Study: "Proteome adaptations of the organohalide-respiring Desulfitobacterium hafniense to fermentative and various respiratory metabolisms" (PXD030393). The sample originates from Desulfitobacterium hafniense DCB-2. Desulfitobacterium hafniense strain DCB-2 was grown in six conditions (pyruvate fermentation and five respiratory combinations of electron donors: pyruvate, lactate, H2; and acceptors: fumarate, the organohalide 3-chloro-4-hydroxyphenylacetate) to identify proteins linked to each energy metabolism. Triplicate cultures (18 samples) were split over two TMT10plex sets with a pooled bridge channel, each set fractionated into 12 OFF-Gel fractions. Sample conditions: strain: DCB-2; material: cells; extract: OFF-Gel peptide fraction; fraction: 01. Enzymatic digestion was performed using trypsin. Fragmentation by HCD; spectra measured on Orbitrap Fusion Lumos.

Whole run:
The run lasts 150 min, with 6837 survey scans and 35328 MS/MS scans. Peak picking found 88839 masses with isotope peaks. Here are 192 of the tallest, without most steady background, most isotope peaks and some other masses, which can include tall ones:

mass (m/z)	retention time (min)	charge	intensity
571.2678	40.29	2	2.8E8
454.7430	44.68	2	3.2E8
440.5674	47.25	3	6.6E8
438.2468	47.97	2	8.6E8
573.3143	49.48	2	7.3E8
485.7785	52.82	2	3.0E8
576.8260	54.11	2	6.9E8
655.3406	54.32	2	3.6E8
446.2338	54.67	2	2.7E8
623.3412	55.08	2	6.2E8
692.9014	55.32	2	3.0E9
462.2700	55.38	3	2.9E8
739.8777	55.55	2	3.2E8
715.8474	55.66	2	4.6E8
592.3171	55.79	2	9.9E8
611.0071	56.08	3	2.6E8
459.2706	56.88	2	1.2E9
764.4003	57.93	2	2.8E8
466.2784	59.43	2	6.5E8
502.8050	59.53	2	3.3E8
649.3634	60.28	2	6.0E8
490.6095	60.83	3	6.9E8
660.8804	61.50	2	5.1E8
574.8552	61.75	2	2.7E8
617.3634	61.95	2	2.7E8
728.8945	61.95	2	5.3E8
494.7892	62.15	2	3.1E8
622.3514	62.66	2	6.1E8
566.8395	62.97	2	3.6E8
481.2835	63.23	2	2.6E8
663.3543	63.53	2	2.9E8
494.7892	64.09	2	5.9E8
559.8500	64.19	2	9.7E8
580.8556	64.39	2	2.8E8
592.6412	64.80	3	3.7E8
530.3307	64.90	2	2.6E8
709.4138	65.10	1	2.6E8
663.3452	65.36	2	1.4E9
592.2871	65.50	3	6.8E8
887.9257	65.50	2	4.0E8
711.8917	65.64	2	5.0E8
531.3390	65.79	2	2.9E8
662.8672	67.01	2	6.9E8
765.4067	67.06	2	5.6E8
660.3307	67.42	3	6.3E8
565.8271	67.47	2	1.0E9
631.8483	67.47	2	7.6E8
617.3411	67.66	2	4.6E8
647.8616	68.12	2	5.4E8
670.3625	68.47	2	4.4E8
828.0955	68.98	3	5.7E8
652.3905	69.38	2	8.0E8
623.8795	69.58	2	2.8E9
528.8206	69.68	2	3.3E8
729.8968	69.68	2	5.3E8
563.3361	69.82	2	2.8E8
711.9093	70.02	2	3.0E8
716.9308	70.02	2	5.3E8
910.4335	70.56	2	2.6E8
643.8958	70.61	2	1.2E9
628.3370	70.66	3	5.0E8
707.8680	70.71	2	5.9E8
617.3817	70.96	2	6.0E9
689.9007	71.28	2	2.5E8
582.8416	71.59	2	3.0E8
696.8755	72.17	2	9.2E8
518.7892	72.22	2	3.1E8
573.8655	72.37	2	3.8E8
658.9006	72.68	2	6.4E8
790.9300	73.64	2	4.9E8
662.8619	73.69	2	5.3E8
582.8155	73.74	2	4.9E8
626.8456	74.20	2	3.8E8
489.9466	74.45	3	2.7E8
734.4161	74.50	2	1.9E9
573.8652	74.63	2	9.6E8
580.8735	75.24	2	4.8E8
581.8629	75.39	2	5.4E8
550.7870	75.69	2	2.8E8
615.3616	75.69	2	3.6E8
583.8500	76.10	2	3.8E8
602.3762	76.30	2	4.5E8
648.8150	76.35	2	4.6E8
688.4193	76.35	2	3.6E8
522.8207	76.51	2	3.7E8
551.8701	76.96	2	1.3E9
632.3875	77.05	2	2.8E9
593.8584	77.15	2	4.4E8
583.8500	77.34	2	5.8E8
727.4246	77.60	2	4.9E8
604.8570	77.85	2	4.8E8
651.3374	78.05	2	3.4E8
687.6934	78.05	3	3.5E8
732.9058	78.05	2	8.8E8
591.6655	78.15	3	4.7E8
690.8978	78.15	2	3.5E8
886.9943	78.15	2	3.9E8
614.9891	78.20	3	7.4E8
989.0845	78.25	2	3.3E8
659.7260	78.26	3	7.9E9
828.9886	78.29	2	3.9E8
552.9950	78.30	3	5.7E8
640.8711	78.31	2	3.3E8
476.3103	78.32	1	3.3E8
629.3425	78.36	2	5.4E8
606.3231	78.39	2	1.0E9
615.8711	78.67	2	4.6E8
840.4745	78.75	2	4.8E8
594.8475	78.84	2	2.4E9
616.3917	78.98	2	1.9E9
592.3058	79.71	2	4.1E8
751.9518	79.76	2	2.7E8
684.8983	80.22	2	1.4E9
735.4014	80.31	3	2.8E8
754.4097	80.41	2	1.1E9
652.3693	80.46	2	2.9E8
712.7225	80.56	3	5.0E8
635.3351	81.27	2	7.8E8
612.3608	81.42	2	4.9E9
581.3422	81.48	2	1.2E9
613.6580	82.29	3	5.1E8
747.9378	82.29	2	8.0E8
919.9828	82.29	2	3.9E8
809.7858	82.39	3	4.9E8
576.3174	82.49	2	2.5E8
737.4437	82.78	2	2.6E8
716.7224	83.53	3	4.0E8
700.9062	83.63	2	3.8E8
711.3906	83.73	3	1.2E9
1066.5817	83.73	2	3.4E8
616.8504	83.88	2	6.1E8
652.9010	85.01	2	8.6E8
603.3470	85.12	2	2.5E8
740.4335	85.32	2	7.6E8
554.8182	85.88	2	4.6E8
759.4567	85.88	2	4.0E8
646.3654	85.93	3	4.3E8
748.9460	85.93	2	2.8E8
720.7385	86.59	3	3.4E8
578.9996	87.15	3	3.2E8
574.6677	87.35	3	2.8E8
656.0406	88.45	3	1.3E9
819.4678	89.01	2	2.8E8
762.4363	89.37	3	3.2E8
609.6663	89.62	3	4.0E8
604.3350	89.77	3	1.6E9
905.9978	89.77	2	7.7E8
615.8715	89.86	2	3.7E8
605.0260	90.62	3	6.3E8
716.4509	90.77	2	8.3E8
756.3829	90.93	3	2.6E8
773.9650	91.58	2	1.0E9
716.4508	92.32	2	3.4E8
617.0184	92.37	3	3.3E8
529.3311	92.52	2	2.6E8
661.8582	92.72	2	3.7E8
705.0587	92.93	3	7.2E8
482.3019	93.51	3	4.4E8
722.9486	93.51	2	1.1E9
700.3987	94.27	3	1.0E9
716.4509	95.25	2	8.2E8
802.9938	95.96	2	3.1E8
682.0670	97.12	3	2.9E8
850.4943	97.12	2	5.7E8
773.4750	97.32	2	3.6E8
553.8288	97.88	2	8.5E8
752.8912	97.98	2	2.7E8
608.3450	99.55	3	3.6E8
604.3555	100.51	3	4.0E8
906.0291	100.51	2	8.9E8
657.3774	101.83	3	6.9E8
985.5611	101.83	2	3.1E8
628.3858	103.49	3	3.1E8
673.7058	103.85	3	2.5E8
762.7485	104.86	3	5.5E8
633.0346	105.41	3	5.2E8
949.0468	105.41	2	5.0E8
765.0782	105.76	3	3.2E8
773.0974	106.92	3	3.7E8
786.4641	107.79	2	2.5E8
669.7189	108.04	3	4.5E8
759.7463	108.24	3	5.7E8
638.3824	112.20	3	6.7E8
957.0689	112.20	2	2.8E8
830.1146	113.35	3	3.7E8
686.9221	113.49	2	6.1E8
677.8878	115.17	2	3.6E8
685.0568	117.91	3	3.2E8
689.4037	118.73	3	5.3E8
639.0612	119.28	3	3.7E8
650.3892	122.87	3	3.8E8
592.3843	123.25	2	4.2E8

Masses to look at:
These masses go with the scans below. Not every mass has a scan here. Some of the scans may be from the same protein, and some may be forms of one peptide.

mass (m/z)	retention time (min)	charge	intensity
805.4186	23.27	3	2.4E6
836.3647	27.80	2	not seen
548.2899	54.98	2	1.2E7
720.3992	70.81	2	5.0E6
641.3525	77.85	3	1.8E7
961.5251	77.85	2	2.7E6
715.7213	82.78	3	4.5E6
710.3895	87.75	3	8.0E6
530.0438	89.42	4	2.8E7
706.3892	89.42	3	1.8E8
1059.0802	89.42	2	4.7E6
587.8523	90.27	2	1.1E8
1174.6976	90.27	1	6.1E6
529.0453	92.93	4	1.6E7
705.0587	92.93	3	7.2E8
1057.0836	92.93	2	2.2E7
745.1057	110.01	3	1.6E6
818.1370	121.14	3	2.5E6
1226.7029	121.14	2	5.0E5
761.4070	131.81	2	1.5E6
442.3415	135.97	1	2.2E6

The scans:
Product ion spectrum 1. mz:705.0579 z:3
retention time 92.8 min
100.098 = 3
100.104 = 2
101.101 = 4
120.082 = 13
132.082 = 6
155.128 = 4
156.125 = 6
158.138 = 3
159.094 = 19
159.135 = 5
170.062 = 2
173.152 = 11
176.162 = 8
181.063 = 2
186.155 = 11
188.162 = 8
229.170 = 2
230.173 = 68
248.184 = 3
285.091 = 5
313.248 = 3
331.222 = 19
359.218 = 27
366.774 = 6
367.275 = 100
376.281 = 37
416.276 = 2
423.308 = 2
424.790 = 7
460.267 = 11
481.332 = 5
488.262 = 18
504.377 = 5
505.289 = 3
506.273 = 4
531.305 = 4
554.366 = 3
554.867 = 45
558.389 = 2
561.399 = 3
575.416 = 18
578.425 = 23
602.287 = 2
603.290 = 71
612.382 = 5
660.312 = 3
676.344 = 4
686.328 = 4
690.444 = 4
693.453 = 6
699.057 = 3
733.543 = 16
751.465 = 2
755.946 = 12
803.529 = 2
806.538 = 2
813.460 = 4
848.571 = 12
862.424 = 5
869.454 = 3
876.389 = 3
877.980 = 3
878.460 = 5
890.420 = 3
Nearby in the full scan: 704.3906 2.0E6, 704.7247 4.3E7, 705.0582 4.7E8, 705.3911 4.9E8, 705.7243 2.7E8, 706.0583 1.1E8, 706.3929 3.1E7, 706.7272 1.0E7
What each peak is: 376.28 [y1]; 733.54 [y2]; 367.28 [y2++]; 848.57 [y3]; 424.79 [y3++]; 481.33 [y4++]; 554.87 [y5++]; 612.38 [y6++]; 755.95 [y8++]; 813.46 [y9++]; 877.98 [y10++]; 359.22 [b1]; 488.26 [b2]; 603.29 [b3]; 890.42 [b5]; 869.45 [b10++]; 416.28 [y3-NH3++]; 686.33 [b4-H2O]; 331.22 [a1]; 460.27 [a2]; 862.42 [a5]; 699.06 [prec-H2O+++]; 120.08 [imm(F)]; 159.09 [imm(W)]; 230.17 [tag ion]
Peptide matches:
* (+229.16)-EEDTWDFIDK(+229.16)K(+229.16) | 99%
Protein: L-lactate permease (Dhaf_3391, B8G2Q9)

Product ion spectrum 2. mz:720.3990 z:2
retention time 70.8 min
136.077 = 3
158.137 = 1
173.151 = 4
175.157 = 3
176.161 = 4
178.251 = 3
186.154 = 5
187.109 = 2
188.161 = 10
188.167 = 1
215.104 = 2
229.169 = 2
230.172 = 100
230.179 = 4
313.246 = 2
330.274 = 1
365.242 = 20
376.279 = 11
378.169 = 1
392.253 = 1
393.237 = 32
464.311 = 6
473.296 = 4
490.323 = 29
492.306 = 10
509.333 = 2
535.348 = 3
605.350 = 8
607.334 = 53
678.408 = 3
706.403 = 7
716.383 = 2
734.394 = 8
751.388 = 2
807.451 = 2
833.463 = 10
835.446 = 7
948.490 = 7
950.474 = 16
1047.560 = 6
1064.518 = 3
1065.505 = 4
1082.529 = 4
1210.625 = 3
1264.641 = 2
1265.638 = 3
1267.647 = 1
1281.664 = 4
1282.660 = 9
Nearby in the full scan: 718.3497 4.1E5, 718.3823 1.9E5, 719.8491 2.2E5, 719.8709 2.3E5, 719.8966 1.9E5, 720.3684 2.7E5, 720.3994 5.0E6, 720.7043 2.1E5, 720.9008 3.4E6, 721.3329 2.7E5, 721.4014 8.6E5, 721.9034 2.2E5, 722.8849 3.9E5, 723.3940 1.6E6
What each peak is: 376.28 [y1]; 490.32 [y2]; 605.35 [y3]; 734.39 [y4]; 833.46 [y5]; 948.49 [y6]; 1047.56 [y7]; 393.24 [b1]; 492.31 [b2]; 607.33 [b3]; 706.40 [b4]; 835.45 [b5]; 950.47 [b6]; 1064.52 [b7]; 473.30 [y2-NH3]; 716.38 [y4-H2O]; 365.24 [a1]; 464.31 [a2]; 678.41 [a4]; 807.45 [a5]; 187.11 [internal VD-CO]; 215.10 [internal VD]; 136.08 [imm(Y)]; 230.17 [tag ion]
Peptide matches:
* (+229.16)-YVDVEDNK(+229.16) | 99%
Protein: Thioredoxin domain protein (Dhaf_0859, B8FX36)

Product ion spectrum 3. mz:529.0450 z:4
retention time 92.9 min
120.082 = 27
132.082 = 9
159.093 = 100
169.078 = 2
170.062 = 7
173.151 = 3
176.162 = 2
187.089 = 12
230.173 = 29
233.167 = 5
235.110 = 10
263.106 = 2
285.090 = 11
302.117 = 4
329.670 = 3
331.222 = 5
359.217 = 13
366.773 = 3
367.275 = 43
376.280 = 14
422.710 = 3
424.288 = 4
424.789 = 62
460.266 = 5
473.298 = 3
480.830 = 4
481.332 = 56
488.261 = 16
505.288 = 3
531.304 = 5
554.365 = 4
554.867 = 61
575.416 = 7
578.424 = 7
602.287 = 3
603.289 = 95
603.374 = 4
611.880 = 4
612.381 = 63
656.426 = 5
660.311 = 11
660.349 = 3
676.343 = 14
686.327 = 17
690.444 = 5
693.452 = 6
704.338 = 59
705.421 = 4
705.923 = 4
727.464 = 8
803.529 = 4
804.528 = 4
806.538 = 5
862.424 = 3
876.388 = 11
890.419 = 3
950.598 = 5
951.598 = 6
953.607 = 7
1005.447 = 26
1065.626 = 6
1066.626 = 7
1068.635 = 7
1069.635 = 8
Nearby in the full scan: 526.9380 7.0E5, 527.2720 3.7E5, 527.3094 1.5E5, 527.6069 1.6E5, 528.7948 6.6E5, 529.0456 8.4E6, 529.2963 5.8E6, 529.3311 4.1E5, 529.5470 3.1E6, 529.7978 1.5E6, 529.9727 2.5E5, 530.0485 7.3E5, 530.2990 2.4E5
The same neutral mass as scan 1, at another charge and at about the same time. The peaks in common include scan 1's b3, b5, y1, y2++, y3++, y4++, y5++ and y6++.
What each peak is: 376.28 [y1]; 367.28 [y2++]; 424.79 [y3++]; 481.33 [y4++]; 554.87 [y5++]; 612.38 [y6++]; 705.42 [y7++]; 359.22 [b1]; 488.26 [b2]; 603.29 [b3]; 704.34 [b4]; 890.42 [b5]; 1005.45 [b6]; 603.37 [y6-H2O++]; 686.33 [b4-H2O]; 331.22 [a1]; 460.27 [a2]; 676.34 [a4]; 862.42 [a5]; 235.11 [internal DF-CO]; 263.11 [internal DF]; 302.12 [internal WD]; 473.30 [internal DK(+229.16)]; 120.08 [imm(F)]; 159.09 [imm(W)]; 230.17 [tag ion]; 705.92 [y7++ M+1]
Peptide matches:
* (+229.16)-EEDTWDFIDK(+229.16)K(+229.16) | 99%
Protein: L-lactate permease (Dhaf_3391, B8G2Q9)

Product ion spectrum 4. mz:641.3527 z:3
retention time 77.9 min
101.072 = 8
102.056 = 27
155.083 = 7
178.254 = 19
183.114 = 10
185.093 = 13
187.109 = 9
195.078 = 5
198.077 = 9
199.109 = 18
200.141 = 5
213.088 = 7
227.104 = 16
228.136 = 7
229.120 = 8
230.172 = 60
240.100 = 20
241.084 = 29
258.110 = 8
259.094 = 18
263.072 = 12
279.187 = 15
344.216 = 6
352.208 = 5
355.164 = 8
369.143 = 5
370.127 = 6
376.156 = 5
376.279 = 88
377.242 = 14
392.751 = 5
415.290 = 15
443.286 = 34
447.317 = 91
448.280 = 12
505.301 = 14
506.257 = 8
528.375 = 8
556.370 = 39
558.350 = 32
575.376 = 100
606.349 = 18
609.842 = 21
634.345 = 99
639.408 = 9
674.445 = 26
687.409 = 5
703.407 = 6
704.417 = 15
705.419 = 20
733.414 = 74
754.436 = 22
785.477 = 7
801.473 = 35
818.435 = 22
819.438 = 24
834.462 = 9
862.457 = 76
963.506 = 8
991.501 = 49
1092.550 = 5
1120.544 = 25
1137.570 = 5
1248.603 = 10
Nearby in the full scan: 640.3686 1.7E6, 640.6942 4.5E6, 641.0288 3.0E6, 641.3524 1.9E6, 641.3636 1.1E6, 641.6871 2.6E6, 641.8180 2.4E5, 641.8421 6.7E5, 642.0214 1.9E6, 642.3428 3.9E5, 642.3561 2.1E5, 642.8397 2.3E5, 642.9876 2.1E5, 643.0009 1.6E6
What each peak is: 376.28 [y1]; 447.32 [y2]; 575.38 [y3]; 674.45 [y4]; 377.24 [b1]; 448.28 [b2]; 505.30 [b3]; 634.35 [b4]; 733.41 [b5]; 862.46 [b6]; 991.50 [b7]; 1120.54 [b8]; 1248.60 [b9]; 558.35 [y3-NH3]; 785.48 [y5-NH3]; 606.35 [a4]; 705.42 [a5]; 834.46 [a6]; 963.51 [a7]; 1092.55 [a8]; 200.14 [internal QV-CO]; 228.14 [internal QV]; 229.12 [internal EV]; 240.10 [internal EQ-H2O]; 241.08 [internal EE-H2O]; 258.11 [internal EQ]; 259.09 [internal EE]; 101.07 [imm(Q)]; 102.06 [imm(E)]; 230.17 [tag ion]
Peptide matches:
* (+229.16)-FAGEVEEEQVQAK(+229.16) | 99%
Protein: Thioredoxin domain protein (Dhaf_0859, B8FX36)
Likely interfering peptide: (+229.16)-GGVIM(+15.99)DVTTPEQAK(+229.16) [z=3] - 344.22 [b2]; 443.29 [b3]; 556.37 [b4]; 703.41 [b5]; 704.42 [y4]; 801.47 [y5]; 818.44 [b6]

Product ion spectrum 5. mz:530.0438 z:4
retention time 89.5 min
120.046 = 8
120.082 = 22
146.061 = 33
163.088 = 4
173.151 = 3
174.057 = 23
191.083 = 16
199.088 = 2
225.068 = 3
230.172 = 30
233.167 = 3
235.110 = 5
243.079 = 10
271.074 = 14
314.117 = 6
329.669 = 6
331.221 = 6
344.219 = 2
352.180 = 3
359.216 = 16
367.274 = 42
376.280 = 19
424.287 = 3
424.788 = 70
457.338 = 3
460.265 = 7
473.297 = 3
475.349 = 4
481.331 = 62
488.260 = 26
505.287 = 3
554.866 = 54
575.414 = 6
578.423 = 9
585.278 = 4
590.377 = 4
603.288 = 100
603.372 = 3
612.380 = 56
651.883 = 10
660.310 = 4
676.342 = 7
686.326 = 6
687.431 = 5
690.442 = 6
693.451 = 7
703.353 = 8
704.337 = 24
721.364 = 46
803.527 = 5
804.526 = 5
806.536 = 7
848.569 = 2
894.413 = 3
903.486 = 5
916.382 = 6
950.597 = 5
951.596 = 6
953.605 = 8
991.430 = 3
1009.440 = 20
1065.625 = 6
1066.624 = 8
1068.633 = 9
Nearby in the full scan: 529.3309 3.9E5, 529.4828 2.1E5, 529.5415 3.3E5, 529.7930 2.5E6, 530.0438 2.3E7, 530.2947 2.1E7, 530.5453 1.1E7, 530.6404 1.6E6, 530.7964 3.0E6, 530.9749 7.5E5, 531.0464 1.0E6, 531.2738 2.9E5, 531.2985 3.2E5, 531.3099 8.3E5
Relative to scan 1, this peptide measures about 3.99 Da heavier. Shared peaks include that scan's b3, y1, y2++, y3, y3++, y4++, y5++ and y6++. Moved by the same mass: scan 1's b5 to 894.41.
What each peak is: 376.28 [y1]; 367.27 [y2++]; 848.57 [y3]; 424.79 [y3++]; 481.33 [y4++]; 554.87 [y5++]; 612.38 [y6++]; 359.22 [b1]; 488.26 [b2]; 603.29 [b3]; 704.34 [b4]; 894.41 [b5]; 1009.44 [b6]; 603.37 [y6-H2O++]; 585.28 [b3-H2O]; 686.33 [b4-H2O]; 991.43 [b6-H2O]; 331.22 [a1]; 460.27 [a2]; 676.34 [a4]; 473.30 [internal DK(+229.16)]; 120.08 [imm(F)]; 230.17 [tag ion]
Peptide matches:
* (+229.16)-EEDTW(+3.99)DFIDK(+229.16)K(+229.16) | 90%
Protein: L-lactate permease (Dhaf_3391, B8G2Q9)

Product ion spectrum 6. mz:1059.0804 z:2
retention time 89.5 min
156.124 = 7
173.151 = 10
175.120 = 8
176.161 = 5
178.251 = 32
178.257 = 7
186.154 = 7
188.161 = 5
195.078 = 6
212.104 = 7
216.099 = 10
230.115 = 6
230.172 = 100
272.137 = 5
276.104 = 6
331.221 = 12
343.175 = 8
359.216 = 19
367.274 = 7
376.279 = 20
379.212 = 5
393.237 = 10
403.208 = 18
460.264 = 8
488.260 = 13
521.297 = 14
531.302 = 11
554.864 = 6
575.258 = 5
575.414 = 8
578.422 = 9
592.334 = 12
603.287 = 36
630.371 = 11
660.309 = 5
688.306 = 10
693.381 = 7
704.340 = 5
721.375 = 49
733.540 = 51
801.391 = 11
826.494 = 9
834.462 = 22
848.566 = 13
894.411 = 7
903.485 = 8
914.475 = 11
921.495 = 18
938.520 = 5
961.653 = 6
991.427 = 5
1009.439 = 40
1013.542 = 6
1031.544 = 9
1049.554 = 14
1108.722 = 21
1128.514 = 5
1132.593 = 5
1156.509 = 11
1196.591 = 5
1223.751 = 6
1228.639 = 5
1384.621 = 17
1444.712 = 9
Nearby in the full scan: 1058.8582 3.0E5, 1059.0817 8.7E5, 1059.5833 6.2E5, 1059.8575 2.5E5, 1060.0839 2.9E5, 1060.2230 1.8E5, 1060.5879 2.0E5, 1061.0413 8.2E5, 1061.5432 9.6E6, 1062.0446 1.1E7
Same neutral mass as scan 5, in a different charge state and at about the same time. Recurring here: that scan's b2, b3, b4, b5, b6, y1, y3 and y5++.
What each peak is: 376.28 [y1]; 733.54 [y2]; 848.57 [y3]; 961.65 [y4]; 1108.72 [y5]; 554.86 [y5++]; 1223.75 [y6]; 359.22 [b1]; 488.26 [b2]; 603.29 [b3]; 704.34 [b4]; 894.41 [b5]; 1009.44 [b6]; 1156.51 [b7]; 1384.62 [b9]; 991.43 [b6-H2O]; 331.22 [a1]; 460.26 [a2]; 1128.51 [a7]; 230.17 [tag ion]
Peptide matches:
* (+229.16)-EEDTW(+3.99)DFIDK(+229.16)K(+229.16) | 90%
Protein: L-lactate permease (Dhaf_3391, B8G2Q9)

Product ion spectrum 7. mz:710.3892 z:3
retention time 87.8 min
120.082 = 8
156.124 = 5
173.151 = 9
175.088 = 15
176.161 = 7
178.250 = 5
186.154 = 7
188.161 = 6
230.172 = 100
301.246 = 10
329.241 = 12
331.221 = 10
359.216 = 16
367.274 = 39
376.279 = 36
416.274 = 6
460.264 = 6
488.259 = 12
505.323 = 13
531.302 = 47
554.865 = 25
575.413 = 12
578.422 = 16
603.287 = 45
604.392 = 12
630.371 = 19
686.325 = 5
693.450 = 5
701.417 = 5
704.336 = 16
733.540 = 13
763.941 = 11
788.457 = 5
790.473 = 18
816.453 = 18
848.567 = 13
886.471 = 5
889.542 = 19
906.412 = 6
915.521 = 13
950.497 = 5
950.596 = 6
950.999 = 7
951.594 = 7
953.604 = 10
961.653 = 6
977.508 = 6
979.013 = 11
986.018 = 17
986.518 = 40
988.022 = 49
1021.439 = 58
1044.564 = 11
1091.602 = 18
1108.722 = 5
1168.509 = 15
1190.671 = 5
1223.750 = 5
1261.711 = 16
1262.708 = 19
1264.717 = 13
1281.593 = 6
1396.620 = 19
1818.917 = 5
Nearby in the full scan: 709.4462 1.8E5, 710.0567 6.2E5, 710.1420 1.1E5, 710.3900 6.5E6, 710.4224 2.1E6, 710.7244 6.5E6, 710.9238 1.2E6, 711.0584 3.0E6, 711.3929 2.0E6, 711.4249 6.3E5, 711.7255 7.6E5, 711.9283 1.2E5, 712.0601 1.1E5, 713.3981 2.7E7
Relative to scan 1, the neutral mass is about 15.99 Da heavier. Recurring here: scan 1's b1, b2, b3, y1, y2, y2++, y3 and y5++. Shifted by that mass, divided by the ion's charge: that scan's b5 to 906.41, y8++ to 763.94.
What each peak is: 376.28 [y1]; 733.54 [y2]; 367.27 [y2++]; 848.57 [y3]; 961.65 [y4]; 1108.72 [y5]; 554.87 [y5++]; 1223.75 [y6]; 763.94 [y8++]; 359.22 [b1]; 488.26 [b2]; 603.29 [b3]; 704.34 [b4]; 906.41 [b5]; 1021.44 [b6]; 1168.51 [b7]; 1281.59 [b8]; 1396.62 [b9]; 416.27 [y3-NH3++]; 686.33 [b4-H2O]; 331.22 [a1]; 460.26 [a2]; 120.08 [imm(F)]; 230.17 [tag ion]
Peptide matches:
* (+229.16)-EEDTW(+15.99)DFIDK(+229.16)K(+229.16) | 90%
Protein: L-lactate permease (Dhaf_3391, B8G2Q9)

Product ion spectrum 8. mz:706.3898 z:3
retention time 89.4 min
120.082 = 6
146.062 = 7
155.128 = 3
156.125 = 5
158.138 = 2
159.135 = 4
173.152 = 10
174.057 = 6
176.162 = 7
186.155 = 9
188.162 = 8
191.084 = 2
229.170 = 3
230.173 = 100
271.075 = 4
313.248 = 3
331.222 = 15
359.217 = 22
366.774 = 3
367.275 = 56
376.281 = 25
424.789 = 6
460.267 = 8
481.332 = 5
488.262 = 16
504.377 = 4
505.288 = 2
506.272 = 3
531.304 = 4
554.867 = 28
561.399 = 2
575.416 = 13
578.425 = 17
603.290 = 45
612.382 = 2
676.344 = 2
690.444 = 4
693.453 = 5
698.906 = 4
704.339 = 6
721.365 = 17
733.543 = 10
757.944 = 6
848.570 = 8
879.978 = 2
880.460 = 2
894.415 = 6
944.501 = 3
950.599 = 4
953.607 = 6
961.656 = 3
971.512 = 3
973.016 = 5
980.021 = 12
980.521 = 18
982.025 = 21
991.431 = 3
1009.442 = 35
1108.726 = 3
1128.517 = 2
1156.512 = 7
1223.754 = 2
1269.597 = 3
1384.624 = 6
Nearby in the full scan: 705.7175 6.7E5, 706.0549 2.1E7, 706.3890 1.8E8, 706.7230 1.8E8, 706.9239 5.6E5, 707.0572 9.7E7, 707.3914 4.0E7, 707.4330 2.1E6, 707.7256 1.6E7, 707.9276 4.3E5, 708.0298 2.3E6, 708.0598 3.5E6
Same neutral mass as scan 6, in a different charge state and at about the same time. Shared peaks include scan 6's b9, y1, y2, y3, y4, y5, y5++ and y6.
What each peak is: 376.28 [y1]; 733.54 [y2]; 367.28 [y2++]; 848.57 [y3]; 424.79 [y3++]; 961.66 [y4]; 481.33 [y4++]; 1108.73 [y5]; 554.87 [y5++]; 1223.75 [y6]; 612.38 [y6++]; 757.94 [y8++]; 879.98 [y10++]; 359.22 [b1]; 488.26 [b2]; 603.29 [b3]; 704.34 [b4]; 894.42 [b5]; 1009.44 [b6]; 1156.51 [b7]; 1269.60 [b8]; 1384.62 [b9]; 698.91 [y7-NH3++]; 991.43 [b6-H2O]; 331.22 [a1]; 460.27 [a2]; 676.34 [a4]; 1128.52 [a7]; 120.08 [imm(F)]; 230.17 [tag ion]
Peptide matches:
* (+229.16)-EEDTW(+3.99)DFIDK(+229.16)K(+229.16) | 90%
Protein: L-lactate permease (Dhaf_3391, B8G2Q9)

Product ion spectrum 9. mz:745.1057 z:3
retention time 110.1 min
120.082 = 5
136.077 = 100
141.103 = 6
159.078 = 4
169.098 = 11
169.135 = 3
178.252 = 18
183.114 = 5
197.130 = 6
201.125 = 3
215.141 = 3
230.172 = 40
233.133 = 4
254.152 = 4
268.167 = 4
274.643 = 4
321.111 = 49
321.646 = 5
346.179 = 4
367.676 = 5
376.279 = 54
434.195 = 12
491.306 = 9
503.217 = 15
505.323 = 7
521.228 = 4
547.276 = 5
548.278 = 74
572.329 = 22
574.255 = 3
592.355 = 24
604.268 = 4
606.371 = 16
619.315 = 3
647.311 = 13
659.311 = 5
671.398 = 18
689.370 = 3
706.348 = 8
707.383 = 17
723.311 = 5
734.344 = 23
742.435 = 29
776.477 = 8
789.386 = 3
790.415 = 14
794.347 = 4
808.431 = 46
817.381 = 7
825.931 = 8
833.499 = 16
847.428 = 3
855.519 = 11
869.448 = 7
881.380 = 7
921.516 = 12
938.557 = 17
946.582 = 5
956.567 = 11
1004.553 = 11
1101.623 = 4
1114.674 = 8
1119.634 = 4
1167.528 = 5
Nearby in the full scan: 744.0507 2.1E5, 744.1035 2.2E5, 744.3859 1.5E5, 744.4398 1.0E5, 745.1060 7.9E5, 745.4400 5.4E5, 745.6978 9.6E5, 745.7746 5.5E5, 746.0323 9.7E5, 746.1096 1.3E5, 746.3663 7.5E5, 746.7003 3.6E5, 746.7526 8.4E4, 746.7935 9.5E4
What each peak is: 376.28 [y1]; 505.32 [y2]; 606.37 [y3]; 776.48 [y5]; 833.50 [y6]; 946.58 [y7]; 1114.67 [y9]; 572.33 [b3]; 671.40 [b4]; 742.44 [b5]; 855.52 [b6]; 956.57 [b7]; 1119.63 [b8]; 938.56 [b7-H2O]; 1101.62 [b8-H2O]; 136.08 [imm(Y)]; 230.17 [tag ion]
Peptide matches:
* (+229.16)-LNDVAITYPAIGGLTEK(+229.16) | 99%
Protein: L-lactate permease (Dhaf_3391, B8G2Q9)

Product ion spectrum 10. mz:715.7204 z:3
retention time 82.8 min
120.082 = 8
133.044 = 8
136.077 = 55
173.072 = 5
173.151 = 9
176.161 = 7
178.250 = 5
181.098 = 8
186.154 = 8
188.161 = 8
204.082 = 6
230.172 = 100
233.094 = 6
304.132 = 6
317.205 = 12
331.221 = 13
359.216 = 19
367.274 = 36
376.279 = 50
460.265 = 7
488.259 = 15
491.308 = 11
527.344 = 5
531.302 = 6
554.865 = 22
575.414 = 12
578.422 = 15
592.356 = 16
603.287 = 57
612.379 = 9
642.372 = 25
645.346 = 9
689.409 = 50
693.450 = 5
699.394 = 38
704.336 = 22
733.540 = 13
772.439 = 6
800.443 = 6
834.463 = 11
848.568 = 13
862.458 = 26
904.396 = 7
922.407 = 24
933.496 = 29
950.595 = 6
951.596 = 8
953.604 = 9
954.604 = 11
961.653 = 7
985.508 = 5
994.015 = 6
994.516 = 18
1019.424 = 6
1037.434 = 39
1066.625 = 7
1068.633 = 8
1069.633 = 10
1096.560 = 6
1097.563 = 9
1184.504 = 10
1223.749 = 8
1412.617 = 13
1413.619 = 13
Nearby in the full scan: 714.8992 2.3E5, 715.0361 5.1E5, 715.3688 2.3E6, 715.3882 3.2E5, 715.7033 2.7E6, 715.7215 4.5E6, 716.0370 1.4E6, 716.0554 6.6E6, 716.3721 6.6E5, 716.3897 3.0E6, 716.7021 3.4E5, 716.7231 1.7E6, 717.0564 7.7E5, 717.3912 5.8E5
Compared with scan 1, the neutral mass is about 31.99 Da heavier. Shared peaks include that scan's b2, b3, y1, y2, y2++, y3, y5++ and y6++. Shifted by that mass: scan 1's b5 to 922.41.
What each peak is: 376.28 [y1]; 733.54 [y2]; 367.27 [y2++]; 848.57 [y3]; 961.65 [y4]; 554.87 [y5++]; 1223.75 [y6]; 612.38 [y6++]; 359.22 [b1]; 488.26 [b2]; 603.29 [b3]; 704.34 [b4]; 922.41 [b5]; 1037.43 [b6]; 1184.50 [b7]; 1412.62 [b9]; 904.40 [b5-H2O]; 1019.42 [b6-H2O]; 331.22 [a1]; 460.27 [a2]; 120.08 [imm(F)]; 230.17 [tag ion]; 1413.62 [b9 M+1]
Peptide matches:
* (+229.16)-EEDTW(+31.99)DFIDK(+229.16)K(+229.16) | 90%
Protein: L-lactate permease (Dhaf_3391, B8G2Q9)

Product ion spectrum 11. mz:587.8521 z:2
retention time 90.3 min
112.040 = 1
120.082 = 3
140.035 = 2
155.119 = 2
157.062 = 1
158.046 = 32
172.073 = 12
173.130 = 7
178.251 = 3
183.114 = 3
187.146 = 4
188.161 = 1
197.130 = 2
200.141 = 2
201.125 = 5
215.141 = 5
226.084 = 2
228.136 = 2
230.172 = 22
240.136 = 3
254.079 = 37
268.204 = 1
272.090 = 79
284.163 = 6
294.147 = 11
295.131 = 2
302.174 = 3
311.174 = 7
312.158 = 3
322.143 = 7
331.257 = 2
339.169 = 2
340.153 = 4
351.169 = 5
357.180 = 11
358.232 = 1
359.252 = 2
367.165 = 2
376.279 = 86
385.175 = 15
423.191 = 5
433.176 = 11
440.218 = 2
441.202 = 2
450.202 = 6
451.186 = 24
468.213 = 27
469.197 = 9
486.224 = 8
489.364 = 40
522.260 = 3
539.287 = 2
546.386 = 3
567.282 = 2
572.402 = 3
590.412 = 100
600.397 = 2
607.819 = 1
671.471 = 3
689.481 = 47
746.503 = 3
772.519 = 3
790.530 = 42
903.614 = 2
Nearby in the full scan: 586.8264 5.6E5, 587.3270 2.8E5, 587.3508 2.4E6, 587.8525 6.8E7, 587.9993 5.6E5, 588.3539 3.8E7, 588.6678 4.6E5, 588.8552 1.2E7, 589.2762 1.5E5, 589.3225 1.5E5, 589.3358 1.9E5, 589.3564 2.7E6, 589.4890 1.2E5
What each peak is: 376.28 [y1]; 489.36 [y2]; 590.41 [y3]; 689.48 [y4]; 790.53 [y5]; 385.18 [b3]; 486.22 [b4]; 359.25 [y1-NH3]; 572.40 [y3-H2O]; 671.47 [y4-H2O]; 772.52 [y5-H2O]; 367.17 [b3-H2O]; 468.21 [b4-H2O]; 469.20 [b4-NH3]; 567.28 [b5-H2O]; 228.14 [a2]; 357.18 [a3]; 173.13 [internal TV-CO]; 183.11 [internal TV-H2O]; 187.15 [internal TI-CO]; 197.13 [internal TI-H2O]; 201.13 [internal TV]; 215.14 [internal TI]; 284.16 [internal TVT-H2O]; 302.17 [internal TVT]; 230.17 [tag ion]
Peptide matches:
* (+42.01)-VNETVTIK(+229.16) | 99%
Protein: Binding-protein-dependent transport systems inner membrane component (Dhaf_1862, B8FQL3)

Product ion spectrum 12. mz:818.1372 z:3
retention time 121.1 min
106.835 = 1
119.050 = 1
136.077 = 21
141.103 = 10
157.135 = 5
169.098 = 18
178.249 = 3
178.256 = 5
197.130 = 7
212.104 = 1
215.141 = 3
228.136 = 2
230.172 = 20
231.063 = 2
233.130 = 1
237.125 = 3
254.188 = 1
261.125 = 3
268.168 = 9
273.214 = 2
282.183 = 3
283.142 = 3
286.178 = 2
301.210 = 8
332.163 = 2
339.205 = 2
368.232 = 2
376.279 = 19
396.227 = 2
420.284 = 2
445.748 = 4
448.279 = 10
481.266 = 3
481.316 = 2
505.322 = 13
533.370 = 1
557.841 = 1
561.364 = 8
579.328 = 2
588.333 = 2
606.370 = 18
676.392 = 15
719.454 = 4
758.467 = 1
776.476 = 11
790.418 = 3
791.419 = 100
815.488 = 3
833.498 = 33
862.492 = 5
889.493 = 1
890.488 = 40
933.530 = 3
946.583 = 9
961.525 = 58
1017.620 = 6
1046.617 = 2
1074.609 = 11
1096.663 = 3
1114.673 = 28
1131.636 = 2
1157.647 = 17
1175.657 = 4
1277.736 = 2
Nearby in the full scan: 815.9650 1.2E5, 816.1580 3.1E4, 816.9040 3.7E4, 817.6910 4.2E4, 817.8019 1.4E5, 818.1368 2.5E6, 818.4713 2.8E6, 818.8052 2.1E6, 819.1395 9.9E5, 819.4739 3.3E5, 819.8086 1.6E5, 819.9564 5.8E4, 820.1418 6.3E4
Relative to scan 9, this peptide measures about 219.09 Da heavier. Recurring here: scan 9's y1, y2, y3, y5, y6, y7 and y9. Shifted by that mass: that scan's b3 to 791.42 (b5 here), b4 to 890.49 (b6 here), b5 to 961.53 (b7 here), b6 to 1074.61 (b8 here), b7 to 1175.66 (b9 here).
What each peak is: 376.28 [y1]; 505.32 [y2]; 606.37 [y3]; 719.45 [y4]; 776.48 [y5]; 833.50 [y6]; 946.58 [y7]; 1017.62 [y8]; 1114.67 [y9]; 557.84 [y9++]; 1277.74 [y10]; 301.21 [b1]; 448.28 [b2]; 561.36 [b3]; 676.39 [b4]; 791.42 [b5]; 890.49 [b6]; 961.53 [b7]; 1074.61 [b8]; 1175.66 [b9]; 758.47 [y5-H2O]; 815.49 [y6-H2O]; 1096.66 [y9-H2O]; 1157.65 [b9-H2O]; 273.21 [a1]; 420.28 [a2]; 533.37 [a3]; 862.49 [a6]; 933.53 [a7]; 1046.62 [a8]; 141.10 [internal PA-CO]; 169.10 [internal PA]; 197.13 [internal IT-H2O]; 215.14 [internal IT]; 228.14 [internal IGG]; 231.06 [internal N(+0.98)D]; 233.13 [internal YP-CO]; 261.13 [internal YP]; 268.17 [internal AIT-H2O]; 282.18 [internal PAI]; 286.18 [internal AIT]; 332.16 [internal YPA]; 339.21 [internal PAIG]; 396.23 [internal PAIGG]; 136.08 [imm(Y)]; 230.17 [tag ion]
Peptide matches:
* (+229.16)-AFLN(+0.98)DVAITYPAIGGLTEK(+229.16) | 99%
Protein: L-lactate permease (Dhaf_3391, B8G2Q9)

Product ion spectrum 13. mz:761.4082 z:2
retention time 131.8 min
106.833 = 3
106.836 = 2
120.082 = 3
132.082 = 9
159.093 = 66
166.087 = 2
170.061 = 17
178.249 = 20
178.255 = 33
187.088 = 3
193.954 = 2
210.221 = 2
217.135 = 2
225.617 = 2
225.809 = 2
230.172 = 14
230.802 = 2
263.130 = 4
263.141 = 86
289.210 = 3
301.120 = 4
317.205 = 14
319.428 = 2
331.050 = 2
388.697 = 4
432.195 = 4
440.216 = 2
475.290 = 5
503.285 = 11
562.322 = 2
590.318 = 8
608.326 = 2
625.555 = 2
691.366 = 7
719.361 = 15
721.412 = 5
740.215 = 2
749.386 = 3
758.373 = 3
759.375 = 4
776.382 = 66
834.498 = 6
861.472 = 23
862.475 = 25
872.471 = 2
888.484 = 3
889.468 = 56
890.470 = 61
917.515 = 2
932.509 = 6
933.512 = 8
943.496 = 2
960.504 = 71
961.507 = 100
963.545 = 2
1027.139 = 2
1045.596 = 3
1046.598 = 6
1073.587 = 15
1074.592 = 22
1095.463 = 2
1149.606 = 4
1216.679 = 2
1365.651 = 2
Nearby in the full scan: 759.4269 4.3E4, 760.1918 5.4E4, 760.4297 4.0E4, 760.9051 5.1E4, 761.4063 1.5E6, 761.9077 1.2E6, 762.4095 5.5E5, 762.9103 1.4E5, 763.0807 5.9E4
What each peak is: 166.09 [y1]; 263.14 [y2]; 317.21 [b1]; 503.29 [b2]; 590.32 [b3]; 719.36 [b4]; 776.38 [b5]; 889.47 [b6]; 960.50 [b7]; 1073.59 [b8]; 758.37 [b5-H2O]; 289.21 [a1]; 475.29 [a2]; 562.32 [a3]; 691.37 [a4]; 861.47 [a6]; 932.51 [a7]; 1045.60 [a8]; 120.08 [imm(F)]; 159.09 [imm(W)]; 230.17 [tag ion]; 862.48 [a6 M+1]; 890.47 [b6 M+1]
Peptide matches:
* (+229.16)-SWSEGIAIWPF | 99%
Protein: L-lactate permease (Dhaf_3391, B8G2Q9)

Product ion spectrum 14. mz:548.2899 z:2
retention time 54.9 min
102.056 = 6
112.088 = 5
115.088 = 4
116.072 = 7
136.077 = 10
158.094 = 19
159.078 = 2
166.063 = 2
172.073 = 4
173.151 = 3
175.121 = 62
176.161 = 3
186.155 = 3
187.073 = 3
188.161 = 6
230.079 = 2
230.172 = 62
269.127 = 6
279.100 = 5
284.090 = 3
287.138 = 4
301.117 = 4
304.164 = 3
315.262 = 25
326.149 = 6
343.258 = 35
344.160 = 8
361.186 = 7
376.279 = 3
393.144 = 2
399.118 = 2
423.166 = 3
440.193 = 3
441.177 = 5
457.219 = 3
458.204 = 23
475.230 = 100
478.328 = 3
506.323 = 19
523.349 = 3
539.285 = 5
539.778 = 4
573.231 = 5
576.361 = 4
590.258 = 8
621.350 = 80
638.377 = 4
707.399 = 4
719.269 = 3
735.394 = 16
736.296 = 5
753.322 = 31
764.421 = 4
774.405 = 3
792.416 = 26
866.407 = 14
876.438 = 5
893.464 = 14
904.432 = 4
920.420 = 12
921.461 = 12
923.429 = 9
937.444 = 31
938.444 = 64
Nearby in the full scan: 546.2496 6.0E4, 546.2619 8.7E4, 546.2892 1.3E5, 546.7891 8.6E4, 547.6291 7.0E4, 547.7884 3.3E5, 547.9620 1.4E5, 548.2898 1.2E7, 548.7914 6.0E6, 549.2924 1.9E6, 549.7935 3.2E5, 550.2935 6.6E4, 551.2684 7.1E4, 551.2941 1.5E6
What each peak is: 175.12 [y1]; 304.16 [y2]; 361.19 [y3]; 475.23 [y4]; 590.26 [y5]; 753.32 [y6]; 343.26 [b1]; 506.32 [b2]; 621.35 [b3]; 735.39 [b4]; 792.42 [b5]; 921.46 [b6]; 158.09 [y1-NH3]; 287.14 [y2-NH3]; 344.16 [y3-NH3]; 457.22 [y4-H2O]; 458.20 [y4-NH3]; 573.23 [y5-NH3]; 736.30 [y6-NH3]; 774.41 [b5-H2O]; 904.43 [b6-NH3]; 315.26 [a1]; 478.33 [a2]; 707.40 [a4]; 764.42 [a5]; 893.46 [a6]; 539.29 [prec-H2O++]; 539.78 [prec-NH3++]; 159.08 [internal GE-CO]; 172.07 [internal NG]; 187.07 [internal GE]; 230.08 [internal DN]; 279.10 [internal YD]; 301.12 [internal NGE]; 393.14 [internal YDN]; 102.06 [imm(E)]; 112.09 [imm(R-NH3)]; 136.08 [imm(Y)]; 230.17 [tag ion]
Peptide matches:
* (+229.16)-IYDNGER | 99%
Protein: Thioredoxin domain protein (Dhaf_0859, B8FX36)

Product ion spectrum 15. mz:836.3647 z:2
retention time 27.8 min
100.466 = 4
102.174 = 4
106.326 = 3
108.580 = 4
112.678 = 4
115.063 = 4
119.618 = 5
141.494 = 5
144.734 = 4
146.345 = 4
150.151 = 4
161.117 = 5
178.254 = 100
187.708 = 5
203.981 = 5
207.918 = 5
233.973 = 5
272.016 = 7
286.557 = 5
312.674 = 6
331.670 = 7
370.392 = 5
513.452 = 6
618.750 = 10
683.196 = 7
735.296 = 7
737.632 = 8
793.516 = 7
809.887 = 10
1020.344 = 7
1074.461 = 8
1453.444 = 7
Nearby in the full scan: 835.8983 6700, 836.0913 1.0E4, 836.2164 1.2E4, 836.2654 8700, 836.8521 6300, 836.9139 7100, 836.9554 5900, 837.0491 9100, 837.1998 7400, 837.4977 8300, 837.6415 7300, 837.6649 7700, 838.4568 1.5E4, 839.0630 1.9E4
What each peak is: nothing assigned
Peptide matches: no reliable match

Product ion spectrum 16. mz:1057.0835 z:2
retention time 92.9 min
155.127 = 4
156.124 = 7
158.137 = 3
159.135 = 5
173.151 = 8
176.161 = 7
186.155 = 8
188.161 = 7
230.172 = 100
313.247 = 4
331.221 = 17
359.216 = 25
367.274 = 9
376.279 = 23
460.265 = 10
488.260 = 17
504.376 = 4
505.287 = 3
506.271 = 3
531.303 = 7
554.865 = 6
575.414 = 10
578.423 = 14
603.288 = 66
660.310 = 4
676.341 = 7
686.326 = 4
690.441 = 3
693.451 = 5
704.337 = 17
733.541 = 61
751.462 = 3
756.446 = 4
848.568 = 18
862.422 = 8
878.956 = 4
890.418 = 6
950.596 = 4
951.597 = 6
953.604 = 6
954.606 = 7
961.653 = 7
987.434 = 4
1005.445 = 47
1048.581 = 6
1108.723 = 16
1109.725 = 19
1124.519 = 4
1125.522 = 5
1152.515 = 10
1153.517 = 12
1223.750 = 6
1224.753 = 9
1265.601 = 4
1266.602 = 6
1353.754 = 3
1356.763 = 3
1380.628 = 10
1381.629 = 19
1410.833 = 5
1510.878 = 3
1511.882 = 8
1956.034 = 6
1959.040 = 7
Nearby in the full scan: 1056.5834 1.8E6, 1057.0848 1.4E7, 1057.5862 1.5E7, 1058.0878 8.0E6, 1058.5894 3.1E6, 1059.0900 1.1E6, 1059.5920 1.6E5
Same neutral mass as scan 1, at another charge and at about the same time. Recurring here: scan 1's b1, b2, b3, b5, y1, y2, y3 and y5++.
What each peak is: 376.28 [y1]; 733.54 [y2]; 848.57 [y3]; 961.65 [y4]; 1108.72 [y5]; 554.87 [y5++]; 1223.75 [y6]; 1510.88 [y8]; 359.22 [b1]; 488.26 [b2]; 603.29 [b3]; 704.34 [b4]; 890.42 [b5]; 1005.45 [b6]; 1152.52 [b7]; 1265.60 [b8]; 1380.63 [b9]; 686.33 [b4-H2O]; 987.43 [b6-H2O]; 331.22 [a1]; 460.27 [a2]; 676.34 [a4]; 862.42 [a5]; 1124.52 [a7]; 230.17 [tag ion]; 1109.73 [y5 M+1]; 1125.52 [a7 M+1]; 1153.52 [b7 M+1]; 1224.75 [y6 M+1]; 1266.60 [b8 M+1]
Peptide matches:
* (+229.16)-EEDTWDFIDK(+229.16)K(+229.16) | 99%
Protein: L-lactate permease (Dhaf_3391, B8G2Q9)

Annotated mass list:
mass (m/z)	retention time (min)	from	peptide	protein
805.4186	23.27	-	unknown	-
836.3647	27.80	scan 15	unknown	-
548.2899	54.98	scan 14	(+229.16)-IYDNGER	Thioredoxin domain protein (B8FX36)
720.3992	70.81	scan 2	(+229.16)-YVDVEDNK(+229.16)	Thioredoxin domain protein (B8FX36)
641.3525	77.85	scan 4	(+229.16)-FAGEVEEEQVQAK(+229.16)	Thioredoxin domain protein (B8FX36)
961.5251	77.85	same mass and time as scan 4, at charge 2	(+229.16)-FAGEVEEEQVQAK(+229.16)	Thioredoxin domain protein (B8FX36)
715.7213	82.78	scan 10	(+229.16)-EEDTW(+31.99)DFIDK(+229.16)K(+229.16)	L-lactate permease (B8G2Q9)
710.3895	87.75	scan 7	(+229.16)-EEDTW(+15.99)DFIDK(+229.16)K(+229.16)	L-lactate permease (B8G2Q9)
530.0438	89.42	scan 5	(+229.16)-EEDTW(+3.99)DFIDK(+229.16)K(+229.16)	L-lactate permease (B8G2Q9)
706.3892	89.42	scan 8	(+229.16)-EEDTW(+3.99)DFIDK(+229.16)K(+229.16)	L-lactate permease (B8G2Q9)
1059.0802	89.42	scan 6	(+229.16)-EEDTW(+3.99)DFIDK(+229.16)K(+229.16)	L-lactate permease (B8G2Q9)
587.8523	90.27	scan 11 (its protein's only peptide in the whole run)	(+42.01)-VNETVTIK(+229.16)	Binding-protein-dependent transport systems inner membrane component (B8FQL3) (rests on one peptide)
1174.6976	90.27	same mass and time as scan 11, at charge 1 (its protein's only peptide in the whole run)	(+42.01)-VNETVTIK(+229.16)	Binding-protein-dependent transport systems inner membrane component (B8FQL3) (rests on one peptide)
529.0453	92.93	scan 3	(+229.16)-EEDTWDFIDK(+229.16)K(+229.16)	L-lactate permease (B8G2Q9)
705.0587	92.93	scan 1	(+229.16)-EEDTWDFIDK(+229.16)K(+229.16)	L-lactate permease (B8G2Q9)
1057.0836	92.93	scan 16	(+229.16)-EEDTWDFIDK(+229.16)K(+229.16)	L-lactate permease (B8G2Q9)
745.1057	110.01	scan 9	(+229.16)-LNDVAITYPAIGGLTEK(+229.16)	L-lactate permease (B8G2Q9)
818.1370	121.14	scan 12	(+229.16)-AFLN(+0.98)DVAITYPAIGGLTEK(+229.16)	L-lactate permease (B8G2Q9)
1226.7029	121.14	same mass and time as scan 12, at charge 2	(+229.16)-AFLN(+0.98)DVAITYPAIGGLTEK(+229.16)	L-lactate permease (B8G2Q9)
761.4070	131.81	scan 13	(+229.16)-SWSEGIAIWPF	L-lactate permease (B8G2Q9)
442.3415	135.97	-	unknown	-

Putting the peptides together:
- Scans 1, 3, 5, 6, 7, 8, 9, 10, 12, 13 and 16: 4 peptides of L-lactate permease (Dhaf_3391, B8G2Q9). These scans cover residues 244-254, 303-313 and 361-379 of its 623 residues.
- Scans 2, 4 and 14: 3 peptides of Thioredoxin domain protein (Dhaf_0859, B8FX36). These scans cover residues 15-21, 56-63 and 89-101 of its 107 residues.